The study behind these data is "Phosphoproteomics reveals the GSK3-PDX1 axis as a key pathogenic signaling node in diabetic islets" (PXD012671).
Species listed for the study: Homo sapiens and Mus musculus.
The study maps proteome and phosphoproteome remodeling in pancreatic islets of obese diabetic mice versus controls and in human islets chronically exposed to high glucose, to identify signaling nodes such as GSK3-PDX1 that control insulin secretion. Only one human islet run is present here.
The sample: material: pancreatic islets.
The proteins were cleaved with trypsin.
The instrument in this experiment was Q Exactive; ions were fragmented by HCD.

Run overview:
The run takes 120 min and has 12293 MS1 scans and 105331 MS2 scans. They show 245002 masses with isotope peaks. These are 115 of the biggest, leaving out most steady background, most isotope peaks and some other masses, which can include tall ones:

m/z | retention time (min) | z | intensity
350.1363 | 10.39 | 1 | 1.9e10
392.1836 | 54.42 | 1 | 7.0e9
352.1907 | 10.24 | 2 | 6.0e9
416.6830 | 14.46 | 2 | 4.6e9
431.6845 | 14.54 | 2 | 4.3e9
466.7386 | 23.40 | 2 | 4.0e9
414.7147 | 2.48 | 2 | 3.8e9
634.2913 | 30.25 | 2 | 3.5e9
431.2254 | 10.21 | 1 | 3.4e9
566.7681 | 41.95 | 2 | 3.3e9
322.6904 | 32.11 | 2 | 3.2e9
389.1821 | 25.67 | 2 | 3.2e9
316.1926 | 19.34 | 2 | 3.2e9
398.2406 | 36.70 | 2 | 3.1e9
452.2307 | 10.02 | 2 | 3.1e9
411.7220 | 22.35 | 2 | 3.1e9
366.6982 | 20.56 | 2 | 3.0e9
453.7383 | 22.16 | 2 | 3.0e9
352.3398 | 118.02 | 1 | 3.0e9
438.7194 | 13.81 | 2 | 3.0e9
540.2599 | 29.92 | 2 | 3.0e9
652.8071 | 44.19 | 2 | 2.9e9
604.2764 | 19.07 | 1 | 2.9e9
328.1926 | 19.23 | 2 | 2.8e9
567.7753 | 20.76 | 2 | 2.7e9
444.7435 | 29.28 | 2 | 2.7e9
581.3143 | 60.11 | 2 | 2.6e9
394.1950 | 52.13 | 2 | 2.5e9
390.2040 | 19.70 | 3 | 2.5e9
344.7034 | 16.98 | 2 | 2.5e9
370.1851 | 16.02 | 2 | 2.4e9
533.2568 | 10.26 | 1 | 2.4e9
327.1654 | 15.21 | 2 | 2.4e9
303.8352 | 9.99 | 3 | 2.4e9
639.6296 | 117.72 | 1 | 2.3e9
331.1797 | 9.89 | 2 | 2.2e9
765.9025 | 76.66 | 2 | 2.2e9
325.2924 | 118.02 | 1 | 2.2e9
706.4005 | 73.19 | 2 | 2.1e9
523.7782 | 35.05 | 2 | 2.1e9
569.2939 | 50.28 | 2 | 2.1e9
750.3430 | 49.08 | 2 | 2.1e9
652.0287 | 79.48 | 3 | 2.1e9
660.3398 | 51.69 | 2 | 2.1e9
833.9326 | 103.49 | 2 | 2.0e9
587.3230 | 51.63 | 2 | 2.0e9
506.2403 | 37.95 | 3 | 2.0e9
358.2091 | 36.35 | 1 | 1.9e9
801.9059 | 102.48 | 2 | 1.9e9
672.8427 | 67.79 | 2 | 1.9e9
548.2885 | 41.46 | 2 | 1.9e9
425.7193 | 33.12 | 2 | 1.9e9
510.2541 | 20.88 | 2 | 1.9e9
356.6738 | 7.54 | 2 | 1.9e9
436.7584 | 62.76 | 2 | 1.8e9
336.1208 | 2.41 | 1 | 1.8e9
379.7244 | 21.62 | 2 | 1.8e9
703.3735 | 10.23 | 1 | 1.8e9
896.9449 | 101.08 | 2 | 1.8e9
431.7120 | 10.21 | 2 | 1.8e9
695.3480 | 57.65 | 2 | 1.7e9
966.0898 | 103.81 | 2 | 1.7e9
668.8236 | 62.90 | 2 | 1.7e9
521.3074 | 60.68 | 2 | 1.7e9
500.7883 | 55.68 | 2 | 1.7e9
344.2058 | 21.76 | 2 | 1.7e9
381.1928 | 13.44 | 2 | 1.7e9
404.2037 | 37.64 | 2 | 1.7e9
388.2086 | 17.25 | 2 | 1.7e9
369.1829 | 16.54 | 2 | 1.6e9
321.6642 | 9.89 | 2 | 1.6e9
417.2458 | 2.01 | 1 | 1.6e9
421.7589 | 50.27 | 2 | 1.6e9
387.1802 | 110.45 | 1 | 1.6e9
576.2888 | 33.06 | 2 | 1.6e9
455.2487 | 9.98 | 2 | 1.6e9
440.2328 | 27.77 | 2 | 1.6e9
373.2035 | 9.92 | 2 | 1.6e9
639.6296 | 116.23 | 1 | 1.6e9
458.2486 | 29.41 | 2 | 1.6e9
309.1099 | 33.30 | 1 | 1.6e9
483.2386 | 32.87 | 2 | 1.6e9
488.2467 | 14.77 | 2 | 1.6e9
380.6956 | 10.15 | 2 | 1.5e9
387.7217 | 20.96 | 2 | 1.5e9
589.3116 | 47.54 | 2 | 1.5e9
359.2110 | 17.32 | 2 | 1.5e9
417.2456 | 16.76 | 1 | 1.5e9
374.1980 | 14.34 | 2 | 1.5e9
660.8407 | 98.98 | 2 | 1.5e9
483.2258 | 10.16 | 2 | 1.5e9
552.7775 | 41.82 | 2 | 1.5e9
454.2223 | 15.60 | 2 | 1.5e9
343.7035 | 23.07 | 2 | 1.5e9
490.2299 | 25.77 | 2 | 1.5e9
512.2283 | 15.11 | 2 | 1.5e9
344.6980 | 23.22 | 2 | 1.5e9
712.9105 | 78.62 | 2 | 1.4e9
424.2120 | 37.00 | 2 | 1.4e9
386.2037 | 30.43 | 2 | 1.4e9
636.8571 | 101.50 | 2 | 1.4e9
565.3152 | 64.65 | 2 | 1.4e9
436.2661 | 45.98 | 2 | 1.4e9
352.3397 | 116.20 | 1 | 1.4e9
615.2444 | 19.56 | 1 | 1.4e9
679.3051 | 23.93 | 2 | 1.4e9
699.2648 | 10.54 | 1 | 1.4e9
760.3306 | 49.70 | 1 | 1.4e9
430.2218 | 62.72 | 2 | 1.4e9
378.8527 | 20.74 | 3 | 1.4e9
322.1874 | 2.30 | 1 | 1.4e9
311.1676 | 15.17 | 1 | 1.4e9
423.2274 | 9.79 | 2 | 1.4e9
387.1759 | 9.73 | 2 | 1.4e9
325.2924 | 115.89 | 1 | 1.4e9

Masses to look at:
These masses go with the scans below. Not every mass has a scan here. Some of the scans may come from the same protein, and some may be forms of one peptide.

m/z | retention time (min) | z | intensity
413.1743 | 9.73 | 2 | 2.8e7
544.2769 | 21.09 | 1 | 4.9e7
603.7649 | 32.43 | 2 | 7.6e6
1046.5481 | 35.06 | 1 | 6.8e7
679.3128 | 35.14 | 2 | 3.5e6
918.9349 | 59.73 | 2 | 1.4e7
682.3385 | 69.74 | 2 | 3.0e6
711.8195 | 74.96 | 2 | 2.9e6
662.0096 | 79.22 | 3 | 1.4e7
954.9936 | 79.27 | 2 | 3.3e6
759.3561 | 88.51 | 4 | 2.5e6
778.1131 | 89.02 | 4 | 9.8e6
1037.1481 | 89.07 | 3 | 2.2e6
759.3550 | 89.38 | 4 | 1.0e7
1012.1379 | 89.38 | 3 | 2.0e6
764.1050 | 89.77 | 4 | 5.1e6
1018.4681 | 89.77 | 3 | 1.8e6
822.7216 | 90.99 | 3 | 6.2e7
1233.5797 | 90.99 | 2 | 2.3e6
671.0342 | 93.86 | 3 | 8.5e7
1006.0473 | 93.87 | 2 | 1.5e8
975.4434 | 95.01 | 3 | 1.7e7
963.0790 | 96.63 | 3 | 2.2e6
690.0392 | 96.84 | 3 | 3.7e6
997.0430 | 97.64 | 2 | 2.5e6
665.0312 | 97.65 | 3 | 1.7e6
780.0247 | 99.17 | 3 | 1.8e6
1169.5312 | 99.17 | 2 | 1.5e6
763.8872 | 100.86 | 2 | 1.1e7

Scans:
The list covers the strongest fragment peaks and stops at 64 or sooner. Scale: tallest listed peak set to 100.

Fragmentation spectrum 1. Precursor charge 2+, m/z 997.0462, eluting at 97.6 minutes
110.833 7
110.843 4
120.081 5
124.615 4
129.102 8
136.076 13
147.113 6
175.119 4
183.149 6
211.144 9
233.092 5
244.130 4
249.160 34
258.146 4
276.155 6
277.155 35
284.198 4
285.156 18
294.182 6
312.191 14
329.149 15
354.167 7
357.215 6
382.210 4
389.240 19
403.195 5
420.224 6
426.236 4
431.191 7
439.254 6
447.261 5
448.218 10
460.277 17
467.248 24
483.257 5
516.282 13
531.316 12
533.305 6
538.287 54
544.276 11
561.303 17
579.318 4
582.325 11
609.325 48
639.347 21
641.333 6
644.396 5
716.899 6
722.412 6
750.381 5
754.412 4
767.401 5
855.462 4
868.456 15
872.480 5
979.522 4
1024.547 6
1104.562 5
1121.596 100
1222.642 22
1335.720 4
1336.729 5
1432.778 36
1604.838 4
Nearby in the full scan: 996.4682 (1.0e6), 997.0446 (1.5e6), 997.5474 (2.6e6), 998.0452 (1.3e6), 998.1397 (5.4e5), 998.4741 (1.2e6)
Matched peaks:
- 147.11: y1 +K
- 244.13: y2 +D[Dehydrated]
- 357.22: y3 +I
- 582.33: y5 +PQ
- 639.35: y6 +G
- 767.40: y7 +Q
- 868.46: y8 +T
- 1024.55: y10 +GV
- 1121.60: y11 +P
- 1222.64: y12 +T
- 1335.72: y13 +L
- 1432.78: y14 +P
- 716.90: y14^2
- 277.16: b2 +YI
- 447.26: b4 +LG
- 561.30: b5 +N
- 872.48: b8 +PLT
- 129.10: y1-H2O
- 750.38: y7-NH3
- 1104.56: y11-NH3
- 544.28: b5-NH3
- 641.33: b6-NH3
- 754.41: b7-NH3
- 855.46: b8-NH3
- 1336.73: b13-H2O
- 249.16: a2
- 533.31: a5
- 183.15: internal-PL-CO
- 211.14: internal-PL
- 258.15: internal-GVT
- 284.20: internal-ILG
- 285.16: internal-LGN
- 294.18: internal-PLT-H2O
- 312.19: internal-PLT
- 382.21: internal-LGNP
- 426.24: internal-NPLT
- 483.26: internal-PGVTQ
- 136.08: Imm-Y
Peptide call: YILGNPLTPGVTQGPQID[Dehydrated]K (probable, 90%)
Source protein: Aldehyde dehydrogenase 1A1 (ALDH1A1, P00352)

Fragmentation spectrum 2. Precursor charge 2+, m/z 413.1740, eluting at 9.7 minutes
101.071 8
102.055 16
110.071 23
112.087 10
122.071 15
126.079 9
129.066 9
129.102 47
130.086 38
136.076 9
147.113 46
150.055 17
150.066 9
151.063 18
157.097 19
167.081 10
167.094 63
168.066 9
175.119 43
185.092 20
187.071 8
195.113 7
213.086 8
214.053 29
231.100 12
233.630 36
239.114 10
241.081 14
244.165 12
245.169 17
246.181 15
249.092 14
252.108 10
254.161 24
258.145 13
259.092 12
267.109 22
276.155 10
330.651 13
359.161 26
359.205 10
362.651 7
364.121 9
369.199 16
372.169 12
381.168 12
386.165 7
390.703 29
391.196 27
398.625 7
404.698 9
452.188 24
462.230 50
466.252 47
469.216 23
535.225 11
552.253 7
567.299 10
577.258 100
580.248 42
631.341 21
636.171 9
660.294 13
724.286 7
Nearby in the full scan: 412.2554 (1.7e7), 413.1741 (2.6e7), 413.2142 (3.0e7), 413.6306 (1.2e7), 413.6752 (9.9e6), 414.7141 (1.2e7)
Matched peaks:
- 175.12: y1 +R
- 391.20: y3 +SE
- 462.23: y4 +A
- 577.26: y5 +D
- 724.29: y6 +M[Oxidation]
- 362.65: y6^2
- 249.09: b2 +TM[Oxidation]
- 364.12: b3 +D
- 660.29: y6-CH4SO
- 330.65: y6-CH4SO^2
- 185.09: b2-CH4SO
- 102.06: Imm-E
- 112.09: Imm-R-NH3
Peptide call: TM[Oxidation]DASER (confident, 99%)
Source protein: Aldehyde dehydrogenase 1A1 (ALDH1A1, P00352) (or a close relative)

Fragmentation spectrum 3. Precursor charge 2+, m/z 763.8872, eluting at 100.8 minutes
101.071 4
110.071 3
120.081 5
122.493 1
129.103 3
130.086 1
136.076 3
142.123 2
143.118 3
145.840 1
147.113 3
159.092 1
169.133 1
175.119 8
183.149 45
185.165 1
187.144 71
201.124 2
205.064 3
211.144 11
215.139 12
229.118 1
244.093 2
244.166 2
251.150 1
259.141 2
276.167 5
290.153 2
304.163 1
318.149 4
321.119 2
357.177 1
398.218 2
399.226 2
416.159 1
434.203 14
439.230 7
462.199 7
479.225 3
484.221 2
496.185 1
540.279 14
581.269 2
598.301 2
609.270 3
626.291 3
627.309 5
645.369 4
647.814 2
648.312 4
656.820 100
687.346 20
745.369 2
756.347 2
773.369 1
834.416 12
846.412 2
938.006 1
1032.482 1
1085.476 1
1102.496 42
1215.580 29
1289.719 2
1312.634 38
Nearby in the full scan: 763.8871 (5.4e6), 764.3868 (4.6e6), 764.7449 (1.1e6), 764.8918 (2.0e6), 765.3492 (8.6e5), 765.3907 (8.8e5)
Matched peaks:
- 175.12: y1 +R
- 276.17: y2 +T
- 439.23: y3 +Y
- 540.28: y4 +T
- 687.35: y5 +F
- 834.42: y6 +F
- 1102.50: y9 +D[Dehydrated]GN
- 1215.58: y10 +I
- 1312.63: y11 +P
- 656.82: y11^2
- 215.14: b2 +TI
- 259.14: y2-NH3
- 1085.48: y9-NH3
- 647.81: y11-H2O^2
- 648.31: y11-NH3^2
- 187.14: a2
- 183.15: internal-IP-CO
- 211.14: internal-IP
- 416.16: internal-D[Dehydrated]GNF
- 479.23: internal-PID[Dehydrated]GN
- 626.29: internal-PID[Dehydrated]GNF
- 120.08: Imm-F
- 136.08: Imm-Y
Peptide call: TIPID[Dehydrated]GNFFTYTR (probable, 85%)
Source protein: Aldehyde dehydrogenase 1A1 (ALDH1A1, P00352)

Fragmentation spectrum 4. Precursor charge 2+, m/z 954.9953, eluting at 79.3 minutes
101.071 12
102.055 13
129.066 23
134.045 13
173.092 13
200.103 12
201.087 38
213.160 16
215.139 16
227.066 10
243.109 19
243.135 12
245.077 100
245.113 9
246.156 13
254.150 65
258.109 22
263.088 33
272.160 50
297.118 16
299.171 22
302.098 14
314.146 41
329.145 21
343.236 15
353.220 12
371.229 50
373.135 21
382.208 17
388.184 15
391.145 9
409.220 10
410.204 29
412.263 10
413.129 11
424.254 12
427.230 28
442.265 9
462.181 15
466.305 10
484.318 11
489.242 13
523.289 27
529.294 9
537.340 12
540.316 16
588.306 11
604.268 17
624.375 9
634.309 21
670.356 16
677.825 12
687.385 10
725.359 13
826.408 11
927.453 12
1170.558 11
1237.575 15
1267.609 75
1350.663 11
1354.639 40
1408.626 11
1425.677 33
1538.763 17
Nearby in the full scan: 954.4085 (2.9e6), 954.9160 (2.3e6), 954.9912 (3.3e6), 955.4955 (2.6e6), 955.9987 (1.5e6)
Matched peaks:
- 388.18: y4
- 588.31: y6 +SI
- 725.36: y7 +H
- 826.41: y8 +T
- 927.45: y9 +T
- 1170.56: y11 +GW
- 1267.61: y12 +P
- 634.31: y12^2
- 1354.64: y13 +S
- 677.83: y13^2
- 1425.68: y14 +A
- 1538.76: y15 +L
- 272.16: b3 +GTI
- 371.23: b4 +V
- 484.32: b5 +L
- 254.15: b3-H2O
- 353.22: b4-H2O
- 466.31: b5-H2O
- 537.34: b6-H2O
- 624.38: b7-H2O
- 343.24: a4
Peptide call: GTIVLASPGWTTHSISD[Dehydrated]GK (possible, 40%); or GTIVLASPGWTTHSIS[Dehydrated]DGK (unlikely, 10%)
Source protein: Prostaglandin reductase 1 (PTGR1, Q14914), if the peptide is right

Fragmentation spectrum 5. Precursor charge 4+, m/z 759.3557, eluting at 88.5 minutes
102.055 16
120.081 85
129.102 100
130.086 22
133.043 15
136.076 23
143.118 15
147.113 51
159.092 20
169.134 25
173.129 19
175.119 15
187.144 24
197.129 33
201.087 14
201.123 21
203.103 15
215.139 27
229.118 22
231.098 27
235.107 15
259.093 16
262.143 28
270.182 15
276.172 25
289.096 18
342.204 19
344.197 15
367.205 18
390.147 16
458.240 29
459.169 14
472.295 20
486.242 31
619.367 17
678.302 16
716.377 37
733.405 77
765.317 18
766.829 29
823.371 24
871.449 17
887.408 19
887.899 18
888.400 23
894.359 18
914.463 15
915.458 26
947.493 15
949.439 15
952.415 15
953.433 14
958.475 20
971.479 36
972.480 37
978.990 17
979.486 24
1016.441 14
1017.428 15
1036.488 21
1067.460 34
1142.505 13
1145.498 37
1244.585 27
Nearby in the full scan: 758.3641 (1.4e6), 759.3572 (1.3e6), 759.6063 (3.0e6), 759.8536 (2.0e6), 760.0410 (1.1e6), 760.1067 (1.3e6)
Matched peaks:
- 147.11: y1 +K
- 262.14: y2 +D
- 887.41: y8
- 1016.44: y9 +E
- 1145.50: y10 +E
- 1244.59: y11 +V
- 766.83: y13^2 +C[Carbamidomethyl]Q
- 823.37: y14^2 +L
- 887.90: y15^2 +E
- 952.42: y16^2 +E
- 678.30: y17^3 +E
- 1067.46: y18^2 +T
- 276.17: b2 +KF
- 472.30: b4 +PV
- 619.37: b5 +F
- 733.41: b6 +N
- 367.21: b6^2
- 129.10: y1-H2O
- 130.09: y1-NH3
- 1142.51: y20-H2O^2
- 716.38: b6-NH3
- 344.20: internal-FPV
- 458.24: internal-PVFN
- 102.06: Imm-E
- 120.08: Imm-F
- 133.04: Imm-C(cam)
- 888.40: y15^2 M+1
Peptide call: KFPVFNPATEEELC[Carbamidomethyl]QVEEGDKED[Dehydrated]VDK (unlikely, 35%); or KFPVFNPATEEELC[Carbamidomethyl]QVEEGD[Dehydrated]KEDVDK (unlikely, 35%); or KFPVFNPATEEELC[Carbamidomethyl]QVEEGDKE[Dehydrated]DVDK (unlikely, 10%); or KFPVFNPATEEELC[Carbamidomethyl]QVEEGDKEDVD[Dehydrated]K (unlikely, 5%)
Source protein: Aldehyde dehydrogenase 1A1 (ALDH1A1, P00352)

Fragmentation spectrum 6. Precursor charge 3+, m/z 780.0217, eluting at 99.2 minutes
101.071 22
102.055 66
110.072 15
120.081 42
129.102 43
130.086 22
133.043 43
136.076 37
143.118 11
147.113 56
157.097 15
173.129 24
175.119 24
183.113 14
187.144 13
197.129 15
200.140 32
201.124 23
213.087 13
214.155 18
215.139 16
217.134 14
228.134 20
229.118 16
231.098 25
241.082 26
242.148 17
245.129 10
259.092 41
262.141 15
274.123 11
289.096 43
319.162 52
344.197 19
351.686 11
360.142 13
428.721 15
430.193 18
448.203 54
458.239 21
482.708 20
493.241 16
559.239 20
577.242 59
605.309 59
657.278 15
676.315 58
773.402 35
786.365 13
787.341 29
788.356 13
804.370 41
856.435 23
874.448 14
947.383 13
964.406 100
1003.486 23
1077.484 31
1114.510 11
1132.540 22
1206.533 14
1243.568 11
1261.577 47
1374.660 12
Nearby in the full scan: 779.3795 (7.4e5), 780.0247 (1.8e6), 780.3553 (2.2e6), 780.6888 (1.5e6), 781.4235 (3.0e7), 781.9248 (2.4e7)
Matched peaks:
- 147.11: y1 +K
- 262.14: y2 +D
- 319.16: y3 +G
- 448.20: y4 +E
- 577.24: y5 +E
- 676.32: y6 +V
- 804.37: y7 +Q
- 964.41: y8 +C[Carbamidomethyl]
- 482.71: y8^2
- 1077.48: y9 +L
- 1206.53: y10 +E
- 245.13: b2 +FP
- 344.20: b3 +V
- 605.31: b5 +FN
- 773.40: b7 +PA
- 874.45: b8 +T
- 1003.49: b9 +E
- 1132.54: b10 +E
- 1261.58: b11 +E
- 1374.66: b12 +L
- 129.10: y1-H2O
- 130.09: y1-NH3
- 430.19: y4-H2O
- 559.24: y5-H2O
- 786.37: y7-H2O
- 787.34: y7-NH3
- 947.38: y8-NH3
- 856.44: b8-H2O
- 1114.51: b10-H2O
- 1243.57: b11-H2O
- 217.13: a2
- 197.13: internal-PV
- 200.14: internal-QV-CO
- 201.12: internal-VE-CO
- 213.09: internal-TE-H2O
- 228.13: internal-QV
- 229.12: internal-VE
- 231.10: internal-TE
- 241.08: internal-EE-H2O
- 259.09: internal-EE
- 274.12: internal-LC[Carbamidomethyl]
- 289.10: internal-C[Carbamidomethyl]Q
- 360.14: internal-TEE
- 458.24: internal-PVFN
- 657.28: internal-PATEEE
- 101.07: Imm-Q
- 102.06: Imm-E
- 120.08: Imm-F
- 133.04: Imm-C(cam)
Peptide call: FPVFNPATEEELC[Carbamidomethyl]QVEEGDK (probable, 90%); or PFVFNPATEEELC[Carbamidomethyl]QVEEGDK (unlikely, 5%)
Source protein: Aldehyde dehydrogenase 1A1 (ALDH1A1, P00352)

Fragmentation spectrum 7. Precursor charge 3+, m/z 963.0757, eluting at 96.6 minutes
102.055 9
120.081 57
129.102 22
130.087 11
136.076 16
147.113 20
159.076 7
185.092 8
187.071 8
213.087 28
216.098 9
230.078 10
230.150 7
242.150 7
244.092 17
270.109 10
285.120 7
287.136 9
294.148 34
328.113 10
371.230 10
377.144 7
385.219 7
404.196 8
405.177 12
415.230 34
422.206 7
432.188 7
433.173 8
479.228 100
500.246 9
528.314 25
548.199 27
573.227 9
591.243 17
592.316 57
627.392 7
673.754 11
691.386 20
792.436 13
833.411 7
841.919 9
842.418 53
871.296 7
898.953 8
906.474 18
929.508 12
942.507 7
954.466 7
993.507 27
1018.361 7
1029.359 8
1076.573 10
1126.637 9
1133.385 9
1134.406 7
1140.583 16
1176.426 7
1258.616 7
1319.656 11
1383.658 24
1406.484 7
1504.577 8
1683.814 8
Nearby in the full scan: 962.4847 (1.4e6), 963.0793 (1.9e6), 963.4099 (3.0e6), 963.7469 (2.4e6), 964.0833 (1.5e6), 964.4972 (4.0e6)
Matched peaks:
- 147.11: y1 +K
- 294.15: y2 +M[Oxidation]
- 422.21: y3 +Q
- 479.23: y4 +G
- 592.32: y5 +I
- 691.39: y6 +V
- 792.44: y7 +T
- 906.47: y8 +N
- 993.51: y9 +S
- 1140.58: y10 +F
- 1383.66: y13 +GGE
- 159.08: b2 +AS
- 591.24: b6
- 1029.36: b9 +DC[Carbamidomethyl]Y
- 1176.43: b10 +F
- 1504.58: b13 +DNV
- 129.10: y1-H2O
- 130.09: y1-NH3
- 230.15: y2-CH4SO
- 404.20: y3-H2O
- 405.18: y3-NH3
- 415.23: y4-CH4SO
- 528.31: y5-CH4SO
- 929.51: y9-CH4SO
- 1076.57: y10-CH4SO
- 1319.66: y13-CH4SO
- 573.23: b6-H2O
- 185.09: internal-SP
- 187.07: internal-GE
- 213.09: internal-PD
- 216.10: internal-NT
- 230.08: internal-DN
- 244.09: internal-GGE
- 270.11: internal-PDG
- 371.23: internal-TVIG
- 377.14: internal-FDN
- 433.17: internal-PDGY
- 548.20: internal-PDGYD
- 102.06: Imm-E
- 120.08: Imm-F
- 136.08: Imm-Y
Peptide call: ASPDGYDC[Carbamidomethyl]YFDNVGGEFSNTVIGQM[Oxidation]K (confident, 99%)
Source protein: Prostaglandin reductase 1 (PTGR1, Q14914)

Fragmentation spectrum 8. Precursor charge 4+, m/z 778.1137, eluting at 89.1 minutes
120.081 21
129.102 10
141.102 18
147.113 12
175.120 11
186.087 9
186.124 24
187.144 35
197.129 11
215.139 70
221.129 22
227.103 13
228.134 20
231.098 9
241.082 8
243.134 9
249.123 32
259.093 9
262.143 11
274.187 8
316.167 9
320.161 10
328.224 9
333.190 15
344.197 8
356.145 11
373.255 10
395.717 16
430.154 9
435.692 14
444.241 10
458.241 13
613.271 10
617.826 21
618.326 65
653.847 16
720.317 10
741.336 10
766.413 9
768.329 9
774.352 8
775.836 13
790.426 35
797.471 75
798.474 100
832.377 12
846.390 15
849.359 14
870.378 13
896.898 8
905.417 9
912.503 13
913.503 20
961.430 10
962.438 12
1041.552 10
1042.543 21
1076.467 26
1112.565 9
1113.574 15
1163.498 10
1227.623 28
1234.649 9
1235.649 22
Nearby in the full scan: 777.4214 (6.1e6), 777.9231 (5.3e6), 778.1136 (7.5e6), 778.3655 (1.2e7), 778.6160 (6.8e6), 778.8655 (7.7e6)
Matched peaks:
- 147.11: y1 +K
- 262.14: y2 +D
- 905.42: y8
- 1163.50: y10 +EE
- 775.84: y13^2 +C[Carbamidomethyl]QV
- 832.38: y14^2 +L
- 896.90: y15^2 +E
- 961.43: y16^2 +E
- 1076.47: y18^2 +TE
- 186.12: b1 +[Carbamidomethyl]-K
- 333.19: b2 +F
- 790.43: b6
- 395.72: b6^2
- 444.24: b7^2 +P
- 129.10: y1-H2O
- 316.17: b2-NH3
- 1041.55: b9-H2O
- 1042.54: b9-NH3
- 344.20: internal-FPV
- 458.24: internal-PVFN
- 120.08: Imm-F
Peptide call: [Carbamidomethyl]-KFPVFNPATEEELC[Carbamidomethyl]QVEEGDKEDVDK (probable, 85%)
Source protein: Aldehyde dehydrogenase 1A1 (ALDH1A1, P00352)

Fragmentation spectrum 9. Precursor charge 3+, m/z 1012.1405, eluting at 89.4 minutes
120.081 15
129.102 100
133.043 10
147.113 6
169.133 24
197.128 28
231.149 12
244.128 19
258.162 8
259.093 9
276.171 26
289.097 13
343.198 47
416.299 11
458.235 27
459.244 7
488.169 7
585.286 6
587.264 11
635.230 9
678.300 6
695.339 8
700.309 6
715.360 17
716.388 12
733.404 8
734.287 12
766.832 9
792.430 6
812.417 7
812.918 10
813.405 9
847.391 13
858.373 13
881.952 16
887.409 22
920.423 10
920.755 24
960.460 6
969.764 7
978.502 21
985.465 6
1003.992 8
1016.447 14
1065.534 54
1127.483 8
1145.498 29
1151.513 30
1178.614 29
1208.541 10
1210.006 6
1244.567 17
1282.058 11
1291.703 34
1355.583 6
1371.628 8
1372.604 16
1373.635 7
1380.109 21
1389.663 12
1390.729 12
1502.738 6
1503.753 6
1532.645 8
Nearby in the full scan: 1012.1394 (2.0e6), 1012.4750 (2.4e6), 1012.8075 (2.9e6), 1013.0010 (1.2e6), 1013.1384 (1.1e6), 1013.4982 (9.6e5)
Matched peaks:
- 147.11: y1 +K
- 244.13: y2 +D[Dehydrated]
- 343.20: y3 +V
- 587.26: y5 +ED
- 715.36: y6 +K
- 887.41: y8 +GD
- 1016.45: y9 +E
- 1145.50: y10 +E
- 1244.57: y11 +V
- 1372.60: y12 +Q
- 1532.65: y13 +C[Carbamidomethyl]
- 766.83: y13^2
- 1151.51: y20^2
- 1208.54: y21^2 +N
- 1282.06: y22^2 +F
- 1380.11: y24^2 +PV
- 276.17: b2 +KF
- 733.40: b6
- 1389.66: b12
- 695.34: b12^2
- 1502.74: b13 +L
- 129.10: y1-H2O
- 1127.48: y10-H2O
- 1355.58: y12-NH3
- 678.30: y12-NH3^2
- 1371.63: y24-NH3^2
- 258.16: b2-H2O
- 716.39: b6-NH3
- 169.13: internal-PV-CO
- 197.13: internal-PV
- 259.09: internal-EE
- 289.10: internal-C[Carbamidomethyl]Q
- 120.08: Imm-F
- 133.04: Imm-C(cam)
- 1503.75: b13 M+1
Peptide call: KFPVFNPATEEELC[Carbamidomethyl]QVEEGDKEDVD[Dehydrated]K (probable, 85%)
Source protein: Aldehyde dehydrogenase 1A1 (ALDH1A1, P00352)

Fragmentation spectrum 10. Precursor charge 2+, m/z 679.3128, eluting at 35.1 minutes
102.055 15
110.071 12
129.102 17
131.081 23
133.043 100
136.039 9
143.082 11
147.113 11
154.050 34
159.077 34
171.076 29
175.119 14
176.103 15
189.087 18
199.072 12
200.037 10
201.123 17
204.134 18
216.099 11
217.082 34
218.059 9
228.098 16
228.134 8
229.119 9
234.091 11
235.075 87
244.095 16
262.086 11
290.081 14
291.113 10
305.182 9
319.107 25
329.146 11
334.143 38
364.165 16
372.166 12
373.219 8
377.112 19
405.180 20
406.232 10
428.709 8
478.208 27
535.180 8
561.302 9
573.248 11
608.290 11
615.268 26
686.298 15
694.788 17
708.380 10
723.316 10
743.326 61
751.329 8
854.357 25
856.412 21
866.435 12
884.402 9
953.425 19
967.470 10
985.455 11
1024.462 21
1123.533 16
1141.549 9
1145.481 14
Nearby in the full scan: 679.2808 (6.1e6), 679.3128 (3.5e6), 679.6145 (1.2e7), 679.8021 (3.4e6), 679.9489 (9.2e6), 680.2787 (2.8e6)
Matched peaks:
- 175.12: y1 +R
- 373.22: y3 +PT
- 561.30: y5 +ST
- 866.44: y8 +SAF
- 1141.55: y11 +SST
- 217.08: b2 +SE
- 1123.53: y11-H2O
- 199.07: b2-H2O
- 189.09: a2
- 102.06: Imm-E
Peptide call: SESSTSAFSTPTR (probable, 90%)
Source protein: PH-interacting protein (PHIP, Q8WWQ0)
Further peaks fit a co-eluting peptide: TGC[Carbamidomethyl]TDINEC[Carbamidomethyl]EIGAHNC[Carbamidomethyl]GK [z=3] - y1 147.11, b2 159.08, y2 204.13, b3 319.11, y3 364.17, y4 478.21, b5 535.18, y5 615.27, y7 743.33, y8 856.41, y9 985.46, y10 1145.48

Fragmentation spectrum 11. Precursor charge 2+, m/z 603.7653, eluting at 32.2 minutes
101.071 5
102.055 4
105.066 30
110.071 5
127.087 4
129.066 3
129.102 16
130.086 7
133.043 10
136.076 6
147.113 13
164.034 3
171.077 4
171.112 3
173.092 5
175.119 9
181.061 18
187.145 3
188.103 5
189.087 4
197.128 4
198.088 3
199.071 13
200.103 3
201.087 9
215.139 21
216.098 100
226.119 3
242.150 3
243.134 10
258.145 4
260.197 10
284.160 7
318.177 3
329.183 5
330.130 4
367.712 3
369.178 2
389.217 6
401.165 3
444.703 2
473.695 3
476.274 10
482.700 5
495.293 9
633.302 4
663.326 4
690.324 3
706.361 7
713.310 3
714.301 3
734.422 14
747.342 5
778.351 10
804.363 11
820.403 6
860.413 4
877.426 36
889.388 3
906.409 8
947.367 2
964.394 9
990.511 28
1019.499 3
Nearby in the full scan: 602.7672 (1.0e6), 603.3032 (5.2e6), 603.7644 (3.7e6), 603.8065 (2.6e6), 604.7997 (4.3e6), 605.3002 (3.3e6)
Matched peaks:
- 147.11: y1 +K
- 318.18: y3 +GN
- 633.30: y5 +PW[Dioxidation]
- 690.32: y6 +G
- 747.34: y7 +G
- 804.36: y8 +G
- 964.39: y9 +C[Carbamidomethyl]
- 482.70: y9^2
- 243.13: b2 +LE
- 129.10: y1-H2O
- 130.09: y1-NH3
- 947.37: y9-NH3
- 215.14: a2
- 102.06: Imm-E
- 133.04: Imm-C(cam)
Peptide call: LEC[Carbamidomethyl]GGGPW[Dioxidation]GNK (probable, 85%)
Source protein: Aldehyde dehydrogenase 1A1 (ALDH1A1, P00352)

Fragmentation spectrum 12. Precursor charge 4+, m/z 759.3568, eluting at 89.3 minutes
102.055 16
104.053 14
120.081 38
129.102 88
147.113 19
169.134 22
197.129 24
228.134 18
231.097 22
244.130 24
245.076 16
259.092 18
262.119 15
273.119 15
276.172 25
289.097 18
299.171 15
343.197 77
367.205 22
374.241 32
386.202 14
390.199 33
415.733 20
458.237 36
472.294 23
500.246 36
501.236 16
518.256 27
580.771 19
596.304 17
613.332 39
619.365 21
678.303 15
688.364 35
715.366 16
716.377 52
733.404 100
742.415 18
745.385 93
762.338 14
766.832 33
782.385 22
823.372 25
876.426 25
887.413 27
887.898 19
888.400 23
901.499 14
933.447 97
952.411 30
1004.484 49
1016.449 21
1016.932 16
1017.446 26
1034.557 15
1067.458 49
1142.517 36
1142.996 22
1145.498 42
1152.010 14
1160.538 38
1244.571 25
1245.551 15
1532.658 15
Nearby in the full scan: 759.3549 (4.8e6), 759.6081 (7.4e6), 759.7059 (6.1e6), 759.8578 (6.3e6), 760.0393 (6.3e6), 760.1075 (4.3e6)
The same neutral mass as scan 9, in a different charge state and at about the same time. Recurring here: scan 9's y3, y6, y8, y9, y10, y11, y13 and y13^2.
Matched peaks:
- 147.11: y1 +K
- 244.13: y2 +D[Dehydrated]
- 343.20: y3 +V
- 715.37: y6 +KED
- 887.41: y8 +GD
- 1016.45: y9 +E
- 1145.50: y10 +E
- 1244.57: y11 +V
- 1532.66: y13 +C[Carbamidomethyl]Q
- 766.83: y13^2
- 823.37: y14^2 +L
- 887.90: y15^2 +E
- 952.41: y16^2 +E
- 1016.93: y17^2 +E
- 678.30: y17^3
- 1067.46: y18^2 +T
- 276.17: b2 +KF
- 472.29: b4 +PV
- 619.37: b5 +F
- 733.40: b6 +N
- 367.21: b6^2
- 415.73: b7^2 +P
- 901.50: b8 +A
- 1160.54: b20^2
- 129.10: y1-H2O
- 1142.52: y20-H2O^2
- 1143.00: y20-NH3^2
- 228.13: b4-NH3^2
- 716.38: b6-NH3
- 1152.01: b20-NH3^2
- 169.13: internal-PV-CO
- 197.13: internal-PV
- 231.10: internal-TE
- 245.08: internal-ED
- 259.09: internal-EE
- 262.12: internal-FN
- 289.10: internal-C[Carbamidomethyl]Q
- 102.06: Imm-E
- 120.08: Imm-F
- 888.40: y15^2 M+1
- 1017.45: y9 M+1
Peptide call: KFPVFNPATEEELC[Carbamidomethyl]QVEEGDKEDVD[Dehydrated]K (probable, 85%)
Source protein: Aldehyde dehydrogenase 1A1 (ALDH1A1, P00352)

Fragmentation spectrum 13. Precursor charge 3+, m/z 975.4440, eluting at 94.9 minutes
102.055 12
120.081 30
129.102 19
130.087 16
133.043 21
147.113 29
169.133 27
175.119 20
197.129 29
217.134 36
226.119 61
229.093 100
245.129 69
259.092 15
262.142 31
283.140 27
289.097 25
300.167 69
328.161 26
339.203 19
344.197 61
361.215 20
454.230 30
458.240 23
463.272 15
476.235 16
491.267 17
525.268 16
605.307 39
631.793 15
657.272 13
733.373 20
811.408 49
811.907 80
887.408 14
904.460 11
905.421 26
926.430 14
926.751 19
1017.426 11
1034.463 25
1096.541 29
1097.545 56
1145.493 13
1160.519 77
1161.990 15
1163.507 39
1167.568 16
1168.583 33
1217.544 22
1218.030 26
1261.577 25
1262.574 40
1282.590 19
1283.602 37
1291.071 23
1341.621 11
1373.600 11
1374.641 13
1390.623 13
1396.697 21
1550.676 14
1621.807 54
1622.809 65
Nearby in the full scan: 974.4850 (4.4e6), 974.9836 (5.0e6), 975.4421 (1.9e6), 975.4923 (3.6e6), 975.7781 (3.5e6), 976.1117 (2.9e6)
Relative to scan 8, this peptide measures about 185.12 Da lighter. Recurring here: that scan's y1, y2, y8 and y10. Shifted by that mass: scan 8's b6 to 605.31 (b5 here).
Matched peaks:
- 147.11: y1 +K
- 262.14: y2 +D
- 361.22: y3 +V
- 476.24: y4 +D
- 733.37: y6 +KE
- 905.42: y8 +GD
- 1034.46: y9 +E
- 1163.51: y10 +E
- 1262.57: y11 +V
- 631.79: y11^2
- 1390.62: y12 +Q
- 1550.68: y13 +C[Carbamidomethyl]
- 1217.54: y21^2
- 1291.07: y22^2 +F
- 245.13: b2 +FP
- 344.20: b3 +V
- 491.27: b4 +F
- 605.31: b5 +N
- 1261.58: b11
- 1374.64: b12 +L
- 1160.52: b20^2
- 129.10: y1-H2O
- 130.09: y1-NH3
- 887.41: y8-H2O
- 1017.43: y9-NH3
- 1145.49: y10-H2O
- 1373.60: y12-NH3
- 217.13: a2
- 463.27: a4
- 169.13: internal-PV-CO
- 197.13: internal-PV
- 259.09: internal-EE
- 283.14: internal-NPA
- 289.10: internal-C[Carbamidomethyl]Q
- 458.24: internal-PVFN
- 657.27: internal-PATEEE
- 102.06: Imm-E
- 120.08: Imm-F
- 133.04: Imm-C(cam)
Peptide call: FPVFNPATEEELC[Carbamidomethyl]QVEEGDKEDVDK (confident, 99%)
Source protein: Aldehyde dehydrogenase 1A1 (ALDH1A1, P00352)

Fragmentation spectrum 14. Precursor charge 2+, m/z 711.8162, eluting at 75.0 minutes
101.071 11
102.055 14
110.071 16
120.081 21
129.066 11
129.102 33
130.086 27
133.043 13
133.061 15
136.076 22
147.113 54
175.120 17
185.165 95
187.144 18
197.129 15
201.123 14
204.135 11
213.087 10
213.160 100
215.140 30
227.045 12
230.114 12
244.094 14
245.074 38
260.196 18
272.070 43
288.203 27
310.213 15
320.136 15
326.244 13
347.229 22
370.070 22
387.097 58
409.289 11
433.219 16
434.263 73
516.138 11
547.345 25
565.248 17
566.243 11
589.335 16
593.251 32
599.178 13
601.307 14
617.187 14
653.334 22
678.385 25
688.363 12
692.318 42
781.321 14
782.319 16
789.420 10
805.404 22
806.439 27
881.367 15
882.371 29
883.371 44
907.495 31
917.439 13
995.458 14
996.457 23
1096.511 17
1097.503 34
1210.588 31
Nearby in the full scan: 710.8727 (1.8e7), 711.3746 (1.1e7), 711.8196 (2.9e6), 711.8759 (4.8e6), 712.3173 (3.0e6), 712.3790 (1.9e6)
Matched peaks:
- 147.11: y1 +K
- 260.20: y2 +L
- 347.23: y3 +S
- 434.26: y4 +S
- 547.35: y5 +I
- 678.39: y6 +M
- 806.44: y7 +Q
- 907.50: y8 +T
- 272.07: b2 +C[Carbamidomethyl]Q[Ammonia-loss]
- 387.10: b3 +D
- 516.14: b4 +E
- 617.19: b5 +T
- 129.10: y1-H2O
- 130.09: y1-NH3
- 789.42: y7-NH3
- 370.07: b3-NH3
- 599.18: b5-H2O
- 133.04: a1
- 101.07: Imm-Q
- 102.06: Imm-E
Peptide call: C[Carbamidomethyl]Q[Ammonia-loss]DETQMISSLK (likely, 75%)
Source protein: Epidermal growth factor receptor substrate 15-like 1 (EPS15L1, Q9UBC2), if the peptide is right

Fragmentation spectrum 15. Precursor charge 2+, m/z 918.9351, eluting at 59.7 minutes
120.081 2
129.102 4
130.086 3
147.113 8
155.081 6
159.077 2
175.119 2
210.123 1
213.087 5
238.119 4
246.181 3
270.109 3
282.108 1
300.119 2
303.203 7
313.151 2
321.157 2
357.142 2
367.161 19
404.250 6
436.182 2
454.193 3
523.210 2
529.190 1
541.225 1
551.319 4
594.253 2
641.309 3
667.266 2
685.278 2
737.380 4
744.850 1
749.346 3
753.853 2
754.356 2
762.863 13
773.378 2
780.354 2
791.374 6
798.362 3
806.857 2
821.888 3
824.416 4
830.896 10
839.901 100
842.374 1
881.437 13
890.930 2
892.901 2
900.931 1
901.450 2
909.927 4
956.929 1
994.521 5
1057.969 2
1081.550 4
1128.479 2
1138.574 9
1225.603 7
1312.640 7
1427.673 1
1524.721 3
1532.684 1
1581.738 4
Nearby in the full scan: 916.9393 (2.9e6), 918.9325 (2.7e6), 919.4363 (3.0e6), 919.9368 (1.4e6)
Matched peaks:
- 147.11: y1 +K
- 246.18: y2 +V
- 303.20: y3 +G
- 404.25: y4 +T
- 551.32: y5 +F
- 737.38: y7 +GE
- 824.42: y8 +S
- 881.44: y9 +G
- 994.52: y10 +L
- 1081.55: y11 +S
- 1138.57: y12 +G
- 1225.60: y13 +S
- 1312.64: y14 +S
- 1427.67: y15 +D
- 1524.72: y16 +P
- 762.86: y16^2
- 1581.74: y17 +G
- 791.37: y17^2
- 839.90: y18^2 +P
- 159.08: b2 +GT
- 313.15: b4 +PG
- 129.10: y1-H2O
- 130.09: y1-NH3
- 753.85: y16-H2O^2
- 754.36: y16-NH3^2
- 830.90: y18-H2O^2
- 238.12: b3-H2O
- 594.25: b7-H2O
- 909.93: prec-H2O^2
- 155.08: internal-PG
- 213.09: internal-PD
- 270.11: internal-GPD
- 282.11: internal-PDS-H2O
- 300.12: internal-PDS
- 357.14: internal-GPDS
- 367.16: internal-PGPD
- 454.19: internal-PGPDS
- 541.23: internal-PGPDSS
- 120.08: Imm-F
Peptide call: GTPGPDSSGSLGSGEFTGVK (confident, 99%)
Source protein: Epidermal growth factor receptor substrate 15-like 1 (EPS15L1, Q9UBC2)

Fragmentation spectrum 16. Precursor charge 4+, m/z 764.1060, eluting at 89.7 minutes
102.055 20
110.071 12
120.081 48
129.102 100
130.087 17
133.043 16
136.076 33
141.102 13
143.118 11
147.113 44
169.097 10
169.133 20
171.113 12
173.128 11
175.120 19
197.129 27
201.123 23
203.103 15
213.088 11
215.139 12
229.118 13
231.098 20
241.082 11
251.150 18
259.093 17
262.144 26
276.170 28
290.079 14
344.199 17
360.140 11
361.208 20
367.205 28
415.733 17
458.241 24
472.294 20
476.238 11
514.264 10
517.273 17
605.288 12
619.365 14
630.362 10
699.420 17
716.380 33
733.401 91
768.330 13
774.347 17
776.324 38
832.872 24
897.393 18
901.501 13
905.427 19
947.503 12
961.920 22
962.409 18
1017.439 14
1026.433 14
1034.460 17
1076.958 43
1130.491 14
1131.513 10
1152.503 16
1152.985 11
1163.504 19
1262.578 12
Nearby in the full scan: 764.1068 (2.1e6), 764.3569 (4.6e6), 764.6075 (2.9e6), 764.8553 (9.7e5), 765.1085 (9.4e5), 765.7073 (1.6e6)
Compared with scan 8, this peptide measures about 56.03 Da lighter. The peaks in common include scan 8's y1, y2, y8 and y10.
Matched peaks:
- 147.11: y1 +K
- 262.14: y2 +D
- 361.21: y3 +V
- 476.24: y4 +D
- 605.29: y5 +E
- 905.43: y8 +GDK
- 1034.46: y9 +E
- 1163.50: y10 +E
- 1262.58: y11 +V
- 776.32: y13^2 +C[Carbamidomethyl]Q[Deamidated]
- 832.87: y14^2 +L
- 897.39: y15^2 +E
- 961.92: y16^2 +E
- 1026.43: y17^2 +E
- 1076.96: y18^2 +T
- 774.35: y20^3 +PA
- 276.17: b2 +KF
- 472.29: b4 +PV
- 619.37: b5 +F
- 733.40: b6 +N
- 367.21: b6^2
- 415.73: b7^2 +P
- 901.50: b8 +A
- 129.10: y1-H2O
- 130.09: y1-NH3
- 1017.44: y9-NH3
- 716.38: b6-NH3
- 1152.50: b20-NH3^2
- 141.10: internal-PA-CO
- 169.10: internal-PA
- 169.13: internal-PV-CO
- 197.13: internal-PV
- 201.12: internal-Q[Deamidated]V-CO
- 203.10: internal-TE-CO
- 213.09: internal-TE-H2O
- 229.12: internal-Q[Deamidated]V
- 231.10: internal-TE
- 241.08: internal-EE-H2O
- 259.09: internal-EE
- 290.08: internal-C[Carbamidomethyl]Q[Deamidated]
- 344.20: internal-FPV
- 360.14: internal-TEE
- 458.24: internal-PVFN
- 102.06: Imm-E
- 120.08: Imm-F
- 133.04: Imm-C(cam)
Peptide call: KFPVFNPATEEELC[Carbamidomethyl]Q[Deamidated]VEEGDKEDVDK (confident, 98%)
Source protein: Aldehyde dehydrogenase 1A1 (ALDH1A1, P00352)

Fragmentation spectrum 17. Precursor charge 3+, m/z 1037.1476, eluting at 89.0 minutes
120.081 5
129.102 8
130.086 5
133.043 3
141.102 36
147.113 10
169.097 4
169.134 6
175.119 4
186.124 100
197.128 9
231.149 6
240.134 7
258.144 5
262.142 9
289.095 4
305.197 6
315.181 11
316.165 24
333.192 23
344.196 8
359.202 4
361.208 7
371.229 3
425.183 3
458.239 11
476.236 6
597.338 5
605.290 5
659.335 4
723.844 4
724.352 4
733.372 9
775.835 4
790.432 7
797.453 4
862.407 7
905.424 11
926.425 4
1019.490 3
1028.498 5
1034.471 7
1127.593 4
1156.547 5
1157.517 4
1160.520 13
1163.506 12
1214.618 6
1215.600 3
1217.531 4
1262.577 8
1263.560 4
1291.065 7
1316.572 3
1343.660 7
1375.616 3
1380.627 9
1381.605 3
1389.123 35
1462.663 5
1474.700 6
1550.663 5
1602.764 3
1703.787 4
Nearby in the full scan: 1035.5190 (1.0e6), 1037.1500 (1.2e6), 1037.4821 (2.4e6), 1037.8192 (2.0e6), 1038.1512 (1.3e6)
The same neutral mass as scan 8, in a different charge state and at about the same time. Recurring here: scan 8's b1, b2, b6, y1, y2, y8, y10 and y13^2.
Matched peaks:
- 147.11: y1 +K
- 262.14: y2 +D
- 361.21: y3 +V
- 476.24: y4 +D
- 733.37: y6 +KE
- 905.42: y8 +GD
- 1034.47: y9 +E
- 1163.51: y10 +E
- 1262.58: y11 +V
- 1550.66: y13 +C[Carbamidomethyl]Q
- 775.84: y13^2
- 1160.52: y20^2
- 1217.53: y21^2 +N
- 1291.07: y22^2 +F
- 1389.12: y24^2 +PV
- 926.43: y24^3
- 1462.66: y25^2 +F
- 186.12: b1 +[Carbamidomethyl]-K
- 333.19: b2 +F
- 790.43: b6
- 659.34: b11^2
- 723.84: b12^2 +E
- 129.10: y1-H2O
- 130.09: y1-NH3
- 1380.63: y24-NH3^2
- 315.18: b2-H2O
- 316.17: b2-NH3
- 305.20: a2
- 141.10: internal-PA-CO
- 169.10: internal-PA
- 169.13: internal-PV-CO
- 197.13: internal-PV
- 240.13: internal-KE-H2O
- 258.14: internal-KE
- 289.10: internal-C[Carbamidomethyl]Q
- 344.20: internal-FPV
- 458.24: internal-PVFN
- 120.08: Imm-F
- 133.04: Imm-C(cam)
- 724.35: b12^2 M+1
Peptide call: [Carbamidomethyl]-KFPVFNPATEEELC[Carbamidomethyl]QVEEGDKEDVDK (probable, 90%)
Source protein: Aldehyde dehydrogenase 1A1 (ALDH1A1, P00352)

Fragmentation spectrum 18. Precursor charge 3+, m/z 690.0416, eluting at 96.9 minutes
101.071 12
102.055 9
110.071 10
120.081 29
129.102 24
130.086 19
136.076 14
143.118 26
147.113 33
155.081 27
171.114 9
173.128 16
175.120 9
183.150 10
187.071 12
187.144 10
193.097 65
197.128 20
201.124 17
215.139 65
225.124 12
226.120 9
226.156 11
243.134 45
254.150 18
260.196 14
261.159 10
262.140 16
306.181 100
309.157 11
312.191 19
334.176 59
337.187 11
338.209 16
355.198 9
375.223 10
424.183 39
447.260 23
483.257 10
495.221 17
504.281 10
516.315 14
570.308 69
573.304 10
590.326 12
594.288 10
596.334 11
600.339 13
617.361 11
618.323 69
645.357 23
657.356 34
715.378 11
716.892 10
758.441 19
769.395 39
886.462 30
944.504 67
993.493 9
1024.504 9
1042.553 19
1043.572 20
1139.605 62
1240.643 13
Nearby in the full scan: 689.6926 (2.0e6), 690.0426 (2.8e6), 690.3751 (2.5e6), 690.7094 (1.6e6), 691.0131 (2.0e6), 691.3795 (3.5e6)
Matched peaks:
- 147.11: y1 +K
- 262.14: y2 +D
- 375.22: y3 +I
- 600.34: y5 +PQ
- 657.36: y6 +G
- 886.46: y8 +TQ
- 1042.55: y10 +GV
- 1139.61: y11 +P
- 570.31: y11^2
- 1240.64: y12 +T
- 334.18: b2 +[Carbamidomethyl]-YI
- 447.26: b3 +L
- 504.28: b4 +G
- 618.32: b5 +N
- 715.38: b6 +P
- 129.10: y1-H2O
- 130.09: y1-NH3
- 716.89: y14-H2O^2
- 193.10: a1
- 306.18: a2
- 590.33: a5
- 143.12: internal-LG-CO
- 155.08: internal-PG
- 171.11: internal-LG
- 173.13: internal-VT-CO
- 187.14: internal-LT-CO
- 197.13: internal-LT-H2O
- 201.12: internal-VT
- 215.14: internal-LT
- 226.12: internal-PQ
- 254.15: internal-PGV
- 312.19: internal-PLT
- 355.20: internal-TPGV
- 483.26: internal-PGVTQ
- 101.07: Imm-Q
- 136.08: Imm-Y
Peptide call: [Carbamidomethyl]-YILGNPLTPGVTQGPQIDK (likely, 75%)
Source protein: Aldehyde dehydrogenase 1A1 (ALDH1A1, P00352), if the peptide is right

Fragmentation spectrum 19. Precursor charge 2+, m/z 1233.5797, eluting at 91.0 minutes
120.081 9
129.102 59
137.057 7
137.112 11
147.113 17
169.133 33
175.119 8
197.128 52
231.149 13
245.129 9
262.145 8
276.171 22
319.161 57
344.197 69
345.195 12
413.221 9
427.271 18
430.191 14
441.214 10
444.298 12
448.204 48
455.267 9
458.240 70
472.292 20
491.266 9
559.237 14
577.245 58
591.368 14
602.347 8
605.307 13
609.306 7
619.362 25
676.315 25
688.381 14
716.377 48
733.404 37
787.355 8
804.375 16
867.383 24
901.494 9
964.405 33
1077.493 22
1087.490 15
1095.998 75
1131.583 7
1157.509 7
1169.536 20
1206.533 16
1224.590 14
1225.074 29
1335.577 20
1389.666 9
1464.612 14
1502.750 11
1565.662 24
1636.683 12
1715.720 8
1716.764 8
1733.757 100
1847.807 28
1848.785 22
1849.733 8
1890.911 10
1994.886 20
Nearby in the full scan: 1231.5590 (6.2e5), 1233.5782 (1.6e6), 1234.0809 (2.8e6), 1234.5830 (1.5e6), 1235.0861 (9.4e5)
Relative to scan 6, this peptide measures about 128.10 Da heavier. Recurring here: scan 6's y3, y4, y5, y6, y7, y8, y9 and y10. Moved by the same mass: scan 6's b3 to 472.29 (b4 here), b5 to 733.40 (b6 here), b7 to 901.49 (b8 here), b9 to 1131.58 (b10 here), b11 to 1389.67 (b12 here).
Matched peaks:
- 147.11: y1 +K
- 319.16: y3 +GD
- 448.20: y4 +E
- 577.25: y5 +E
- 676.32: y6 +V
- 804.38: y7 +Q
- 964.41: y8 +C[Carbamidomethyl]
- 1077.49: y9 +L
- 1206.53: y10 +E
- 1335.58: y11 +E
- 1464.61: y12 +E
- 1565.66: y13 +T
- 1733.76: y15 +PA
- 867.38: y15^2
- 1847.81: y16 +N
- 1994.89: y17 +F
- 1096.00: y19^2 +PV
- 1169.54: y20^2 +F
- 276.17: b2 +KF
- 472.29: b4 +PV
- 619.36: b5 +F
- 733.40: b6 +N
- 901.49: b8 +PA
- 1131.58: b10 +TE
- 1389.67: b12 +EE
- 1502.75: b13 +L
- 129.10: y1-H2O
- 430.19: y4-H2O
- 559.24: y5-H2O
- 787.36: y7-NH3
- 1087.49: y19-NH3^2
- 455.27: b4-NH3
- 716.38: b6-NH3
- 444.30: a4
- 591.37: a5
- 1225.07: prec-NH3^2
- 169.13: internal-PV-CO
- 197.13: internal-PV
- 245.13: internal-FP
- 344.20: internal-FPV
- 458.24: internal-PVFN
- 491.27: internal-FPVF
- 120.08: Imm-F
Peptide call: KFPVFNPATEEELC[Carbamidomethyl]QVEEGDK (confident, 99%)
Source protein: Aldehyde dehydrogenase 1A1 (ALDH1A1, P00352)

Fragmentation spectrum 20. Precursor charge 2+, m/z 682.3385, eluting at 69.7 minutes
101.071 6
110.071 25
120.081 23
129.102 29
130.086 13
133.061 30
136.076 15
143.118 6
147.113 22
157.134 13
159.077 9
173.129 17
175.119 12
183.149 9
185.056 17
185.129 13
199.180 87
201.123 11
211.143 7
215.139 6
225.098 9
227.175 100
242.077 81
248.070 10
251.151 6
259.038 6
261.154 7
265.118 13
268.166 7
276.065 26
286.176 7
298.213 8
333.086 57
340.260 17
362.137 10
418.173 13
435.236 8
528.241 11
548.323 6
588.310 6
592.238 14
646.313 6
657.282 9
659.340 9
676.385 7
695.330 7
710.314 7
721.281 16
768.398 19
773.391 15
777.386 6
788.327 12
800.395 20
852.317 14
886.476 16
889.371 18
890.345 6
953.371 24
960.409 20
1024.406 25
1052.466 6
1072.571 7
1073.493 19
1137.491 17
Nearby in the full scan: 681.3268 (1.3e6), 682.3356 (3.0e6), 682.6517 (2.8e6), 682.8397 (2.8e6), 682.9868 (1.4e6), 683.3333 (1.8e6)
Matched peaks:
- 147.11: y1 +K
- 261.15: y3 +GG
- 592.24: y6 +SM[Oxidation]N[Ammonia-loss]
- 721.28: y7 +E
- 852.32: y8 +M
- 953.37: y9 +T
- 1024.41: y10 +A
- 1137.49: y11 +L
- 227.18: b2 +LL
- 340.26: b3 +L
- 129.10: y1-H2O
- 130.09: y1-NH3
- 528.24: y6-CH4SO
- 657.28: y7-CH4SO
- 788.33: y8-CH4SO
- 889.37: y9-CH4SO
- 960.41: y10-CH4SO
- 1073.49: y11-CH4SO
- 199.18: a2
- 268.17: internal-LAT-H2O
- 286.18: internal-LAT
- 298.21: internal-LLA
- 362.14: internal-TME
Peptide call: LLLATMESM[Oxidation]N[Ammonia-loss]GGK (possible, 40%)
Source protein: Aldehyde dehydrogenase 1A1 (ALDH1A1, P00352), if the peptide is right

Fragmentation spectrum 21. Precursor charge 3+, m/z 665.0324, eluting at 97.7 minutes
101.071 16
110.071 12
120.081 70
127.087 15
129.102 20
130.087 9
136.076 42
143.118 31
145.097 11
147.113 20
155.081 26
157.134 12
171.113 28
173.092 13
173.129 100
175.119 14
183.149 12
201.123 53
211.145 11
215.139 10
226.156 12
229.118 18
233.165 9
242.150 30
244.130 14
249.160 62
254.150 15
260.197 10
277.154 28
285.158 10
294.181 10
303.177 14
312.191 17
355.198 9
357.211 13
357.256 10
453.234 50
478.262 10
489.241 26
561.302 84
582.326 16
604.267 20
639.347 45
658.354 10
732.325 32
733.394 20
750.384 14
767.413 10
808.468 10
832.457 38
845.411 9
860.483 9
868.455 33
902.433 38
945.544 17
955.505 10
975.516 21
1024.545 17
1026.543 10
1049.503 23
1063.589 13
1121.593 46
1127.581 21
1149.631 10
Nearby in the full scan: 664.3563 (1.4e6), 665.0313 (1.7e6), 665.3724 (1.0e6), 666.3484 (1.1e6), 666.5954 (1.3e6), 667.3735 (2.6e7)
The same neutral mass as scan 1, at another charge and at about the same time. The peaks in common include scan 1's y2, y3, y5, y6, y7, y8, y10 and y11.
Matched peaks:
- 147.11: y1 +K
- 244.13: y2 +D[Dehydrated]
- 357.21: y3 +I
- 582.33: y5 +PQ
- 639.35: y6 +G
- 767.41: y7 +Q
- 868.46: y8 +T
- 1024.55: y10 +GV
- 1121.59: y11 +P
- 277.15: b2 +YI
- 561.30: b5 +LGN
- 658.35: b6 +P
- 129.10: y1-H2O
- 130.09: y1-NH3
- 750.38: y7-NH3
- 249.16: a2
- 254.15: internal-PGV
- 285.16: internal-LGN
- 294.18: internal-PLT-H2O
- 312.19: internal-PLT
- 355.20: internal-TPGV
- 101.07: Imm-Q
- 136.08: Imm-Y
Peptide call: YILGNPLTPGVTQGPQID[Dehydrated]K (probable, 90%)
Source protein: Aldehyde dehydrogenase 1A1 (ALDH1A1, P00352)

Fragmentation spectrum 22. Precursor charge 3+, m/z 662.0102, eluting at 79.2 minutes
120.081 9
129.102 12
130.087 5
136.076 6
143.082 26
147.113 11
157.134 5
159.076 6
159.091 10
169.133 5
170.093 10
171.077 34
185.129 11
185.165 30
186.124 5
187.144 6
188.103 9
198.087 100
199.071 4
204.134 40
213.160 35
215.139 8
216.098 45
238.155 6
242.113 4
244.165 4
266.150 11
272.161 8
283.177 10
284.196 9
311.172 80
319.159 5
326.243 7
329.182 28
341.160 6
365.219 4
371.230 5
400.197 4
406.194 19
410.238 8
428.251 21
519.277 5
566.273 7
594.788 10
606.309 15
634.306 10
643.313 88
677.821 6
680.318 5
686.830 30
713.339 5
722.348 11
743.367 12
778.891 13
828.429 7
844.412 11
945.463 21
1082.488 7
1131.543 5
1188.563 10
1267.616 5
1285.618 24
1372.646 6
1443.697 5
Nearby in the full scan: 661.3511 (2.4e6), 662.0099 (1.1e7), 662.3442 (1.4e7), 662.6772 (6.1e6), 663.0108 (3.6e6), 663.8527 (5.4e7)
Matched peaks:
- 147.11: y1 +K
- 204.13: y2 +G
- 319.16: y3 +D
- 406.19: y4 +S
- 519.28: y5 +I
- 606.31: y6 +S
- 743.37: y7 +H
- 844.41: y8 +T
- 945.46: y9 +T
- 1131.54: y10 +W
- 566.27: y10^2
- 1188.56: y11 +G
- 594.79: y11^2
- 1285.62: y12 +P
- 643.31: y12^2
- 1372.65: y13 +S
- 686.83: y13^2
- 1443.70: y14 +A
- 722.35: y14^2
- 778.89: y15^2 +L
- 828.43: y16^2 +V
- 216.10: b2 +[Carbamidomethyl]-GT
- 329.18: b3 +I
- 428.25: b4 +V
- 129.10: y1-H2O
- 130.09: y1-NH3
- 186.12: y2-H2O
- 1267.62: y12-H2O
- 634.31: y12-H2O^2
- 677.82: y13-H2O^2
- 713.34: y14-H2O^2
- 198.09: b2-H2O
- 311.17: b3-H2O
- 410.24: b4-H2O
- 188.10: a2
- 157.13: internal-LA-CO
- 159.08: internal-AS
- 185.13: internal-LA
- 185.17: internal-IV-CO
- 187.14: internal-TI-CO
- 213.16: internal-IV
- 215.14: internal-TI
- 242.11: internal-SPG
- 272.16: internal-LAS
- 284.20: internal-VLA
- 326.24: internal-IVL
- 341.16: internal-PGW
- 371.23: internal-VLAS
- 680.32: internal-PGWTTH
- 159.09: Imm-W
Peptide call: [Carbamidomethyl]-GTIVLASPGWTTHSISDGK (likely, 70%)
Source protein: Prostaglandin reductase 1 (PTGR1, Q14914), if the peptide is right

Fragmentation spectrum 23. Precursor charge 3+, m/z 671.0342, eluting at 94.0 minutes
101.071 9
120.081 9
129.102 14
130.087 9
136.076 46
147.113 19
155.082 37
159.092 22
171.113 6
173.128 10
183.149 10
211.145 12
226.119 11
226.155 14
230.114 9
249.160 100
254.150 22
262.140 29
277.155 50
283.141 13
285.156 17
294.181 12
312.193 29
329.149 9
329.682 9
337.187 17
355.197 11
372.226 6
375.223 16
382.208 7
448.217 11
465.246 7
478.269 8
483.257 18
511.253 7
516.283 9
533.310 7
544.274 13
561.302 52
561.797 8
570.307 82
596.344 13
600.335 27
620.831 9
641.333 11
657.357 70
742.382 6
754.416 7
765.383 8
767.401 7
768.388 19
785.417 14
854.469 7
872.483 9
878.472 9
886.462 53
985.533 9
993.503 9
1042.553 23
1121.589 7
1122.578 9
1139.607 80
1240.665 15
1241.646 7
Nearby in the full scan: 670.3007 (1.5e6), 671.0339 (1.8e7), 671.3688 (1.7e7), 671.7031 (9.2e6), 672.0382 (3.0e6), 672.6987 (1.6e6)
Compared with scan 1, this peptide measures about 18.00 Da heavier. The peaks in common include that scan's b2, b5, b8 and y1. Moved by the same mass: scan 1's y2 to 262.14, y3 to 375.22, y5 to 600.34, y6 to 657.36, y7 to 785.42.
Matched peaks:
- 147.11: y1 +K
- 262.14: y2 +D
- 375.22: y3 +I
- 600.34: y5 +PQ
- 657.36: y6 +G
- 785.42: y7 +Q
- 886.46: y8 +T
- 985.53: y9 +V
- 1042.55: y10 +G
- 1139.61: y11 +P
- 570.31: y11^2
- 1240.67: y12 +T
- 620.83: y12^2
- 277.16: b2 +YI
- 561.30: b5 +LGN
- 872.48: b8 +PLT
- 129.10: y1-H2O
- 130.09: y1-NH3
- 767.40: y7-H2O
- 768.39: y7-NH3
- 1121.59: y11-H2O
- 1122.58: y11-NH3
- 561.80: y11-NH3^2
- 372.23: b3-H2O
- 544.27: b5-NH3
- 641.33: b6-NH3
- 754.42: b7-NH3
- 249.16: a2
- 533.31: a5
- 155.08: internal-PG
- 171.11: internal-LG
- 183.15: internal-PL-CO
- 211.15: internal-PL
- 226.12: internal-PQ
- 230.11: internal-TQ
- 254.15: internal-PGV
- 283.14: internal-QGP
- 285.16: internal-LGN
- 294.18: internal-PLT-H2O
- 312.19: internal-PLT
- 355.20: internal-TPGV
- 382.21: internal-LGNP
- 483.26: internal-PGVTQ
- 101.07: Imm-Q
- 136.08: Imm-Y
Peptide call: YILGNPLTPGVTQGPQIDK (confident, 99%)
Source protein: Aldehyde dehydrogenase 1A1 (ALDH1A1, P00352)

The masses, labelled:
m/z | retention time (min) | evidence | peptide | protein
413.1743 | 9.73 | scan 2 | TM[Oxidation]DASER | ALDH1A1 (or a close relative)
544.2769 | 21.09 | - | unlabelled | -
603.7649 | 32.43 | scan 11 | LEC[Carbamidomethyl]GGGPW[Dioxidation]GNK | ALDH1A1
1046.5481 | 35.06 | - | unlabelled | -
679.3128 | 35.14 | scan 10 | SESSTSAFSTPTR | PHIP
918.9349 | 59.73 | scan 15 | GTPGPDSSGSLGSGEFTGVK | EPS15L1
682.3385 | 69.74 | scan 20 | LLLATMESM[Oxidation]N[Ammonia-loss]GGK (only a guess) | ALDH1A1, if the peptide is right
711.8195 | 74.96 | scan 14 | C[Carbamidomethyl]Q[Ammonia-loss]DETQMISSLK (uncertain) | EPS15L1, if the peptide is right
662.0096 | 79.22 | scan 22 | [Carbamidomethyl]-GTIVLASPGWTTHSISDGK (uncertain) | PTGR1, if the peptide is right
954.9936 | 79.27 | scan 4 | GTIVLASPGWTTHSISD[Dehydrated]GK (only a guess) | PTGR1, if the peptide is right
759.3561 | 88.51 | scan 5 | KFPVFNPATEEELC[Carbamidomethyl]QVEEGDKED[Dehydrated]VDK (site uncertain) | ALDH1A1
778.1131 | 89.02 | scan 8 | [Carbamidomethyl]-KFPVFNPATEEELC[Carbamidomethyl]QVEEGDKEDVDK | ALDH1A1
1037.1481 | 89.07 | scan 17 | [Carbamidomethyl]-KFPVFNPATEEELC[Carbamidomethyl]QVEEGDKEDVDK | ALDH1A1
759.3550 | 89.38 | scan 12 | KFPVFNPATEEELC[Carbamidomethyl]QVEEGDKEDVD[Dehydrated]K | ALDH1A1
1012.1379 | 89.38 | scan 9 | KFPVFNPATEEELC[Carbamidomethyl]QVEEGDKEDVD[Dehydrated]K | ALDH1A1
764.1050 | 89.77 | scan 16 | KFPVFNPATEEELC[Carbamidomethyl]Q[Deamidated]VEEGDKEDVDK | ALDH1A1
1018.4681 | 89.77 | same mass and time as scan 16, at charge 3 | KFPVFNPATEEELC[Carbamidomethyl]Q[Deamidated]VEEGDKEDVDK | ALDH1A1
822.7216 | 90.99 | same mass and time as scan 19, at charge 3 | KFPVFNPATEEELC[Carbamidomethyl]QVEEGDK | ALDH1A1
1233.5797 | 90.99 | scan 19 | KFPVFNPATEEELC[Carbamidomethyl]QVEEGDK | ALDH1A1
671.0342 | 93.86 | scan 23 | YILGNPLTPGVTQGPQIDK | ALDH1A1
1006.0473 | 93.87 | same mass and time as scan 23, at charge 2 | YILGNPLTPGVTQGPQIDK | ALDH1A1
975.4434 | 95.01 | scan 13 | FPVFNPATEEELC[Carbamidomethyl]QVEEGDKEDVDK | ALDH1A1
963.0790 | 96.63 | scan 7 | ASPDGYDC[Carbamidomethyl]YFDNVGGEFSNTVIGQM[Oxidation]K | PTGR1
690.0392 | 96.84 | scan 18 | [Carbamidomethyl]-YILGNPLTPGVTQGPQIDK (uncertain) | ALDH1A1, if the peptide is right
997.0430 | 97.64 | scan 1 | YILGNPLTPGVTQGPQID[Dehydrated]K | ALDH1A1
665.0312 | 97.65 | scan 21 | YILGNPLTPGVTQGPQID[Dehydrated]K | ALDH1A1
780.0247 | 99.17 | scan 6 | FPVFNPATEEELC[Carbamidomethyl]QVEEGDK | ALDH1A1
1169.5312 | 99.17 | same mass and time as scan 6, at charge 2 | FPVFNPATEEELC[Carbamidomethyl]QVEEGDK | ALDH1A1
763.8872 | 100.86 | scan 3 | TIPID[Dehydrated]GNFFTYTR | ALDH1A1

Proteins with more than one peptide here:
- Scans 1, 2, 3, 5, 6, 8, 9, 11, 12, 13, 16, 17, 19, 21 and 23: 8 peptides of Aldehyde dehydrogenase 1A1 (ALDH1A1, P00352). These scans cover residues 37-62, 79-85, 144-156, 330-348 and 368-378 of its 501 residues. 1 of the peptides could also come from a close relative. Scans 18 and 20 may belong here too.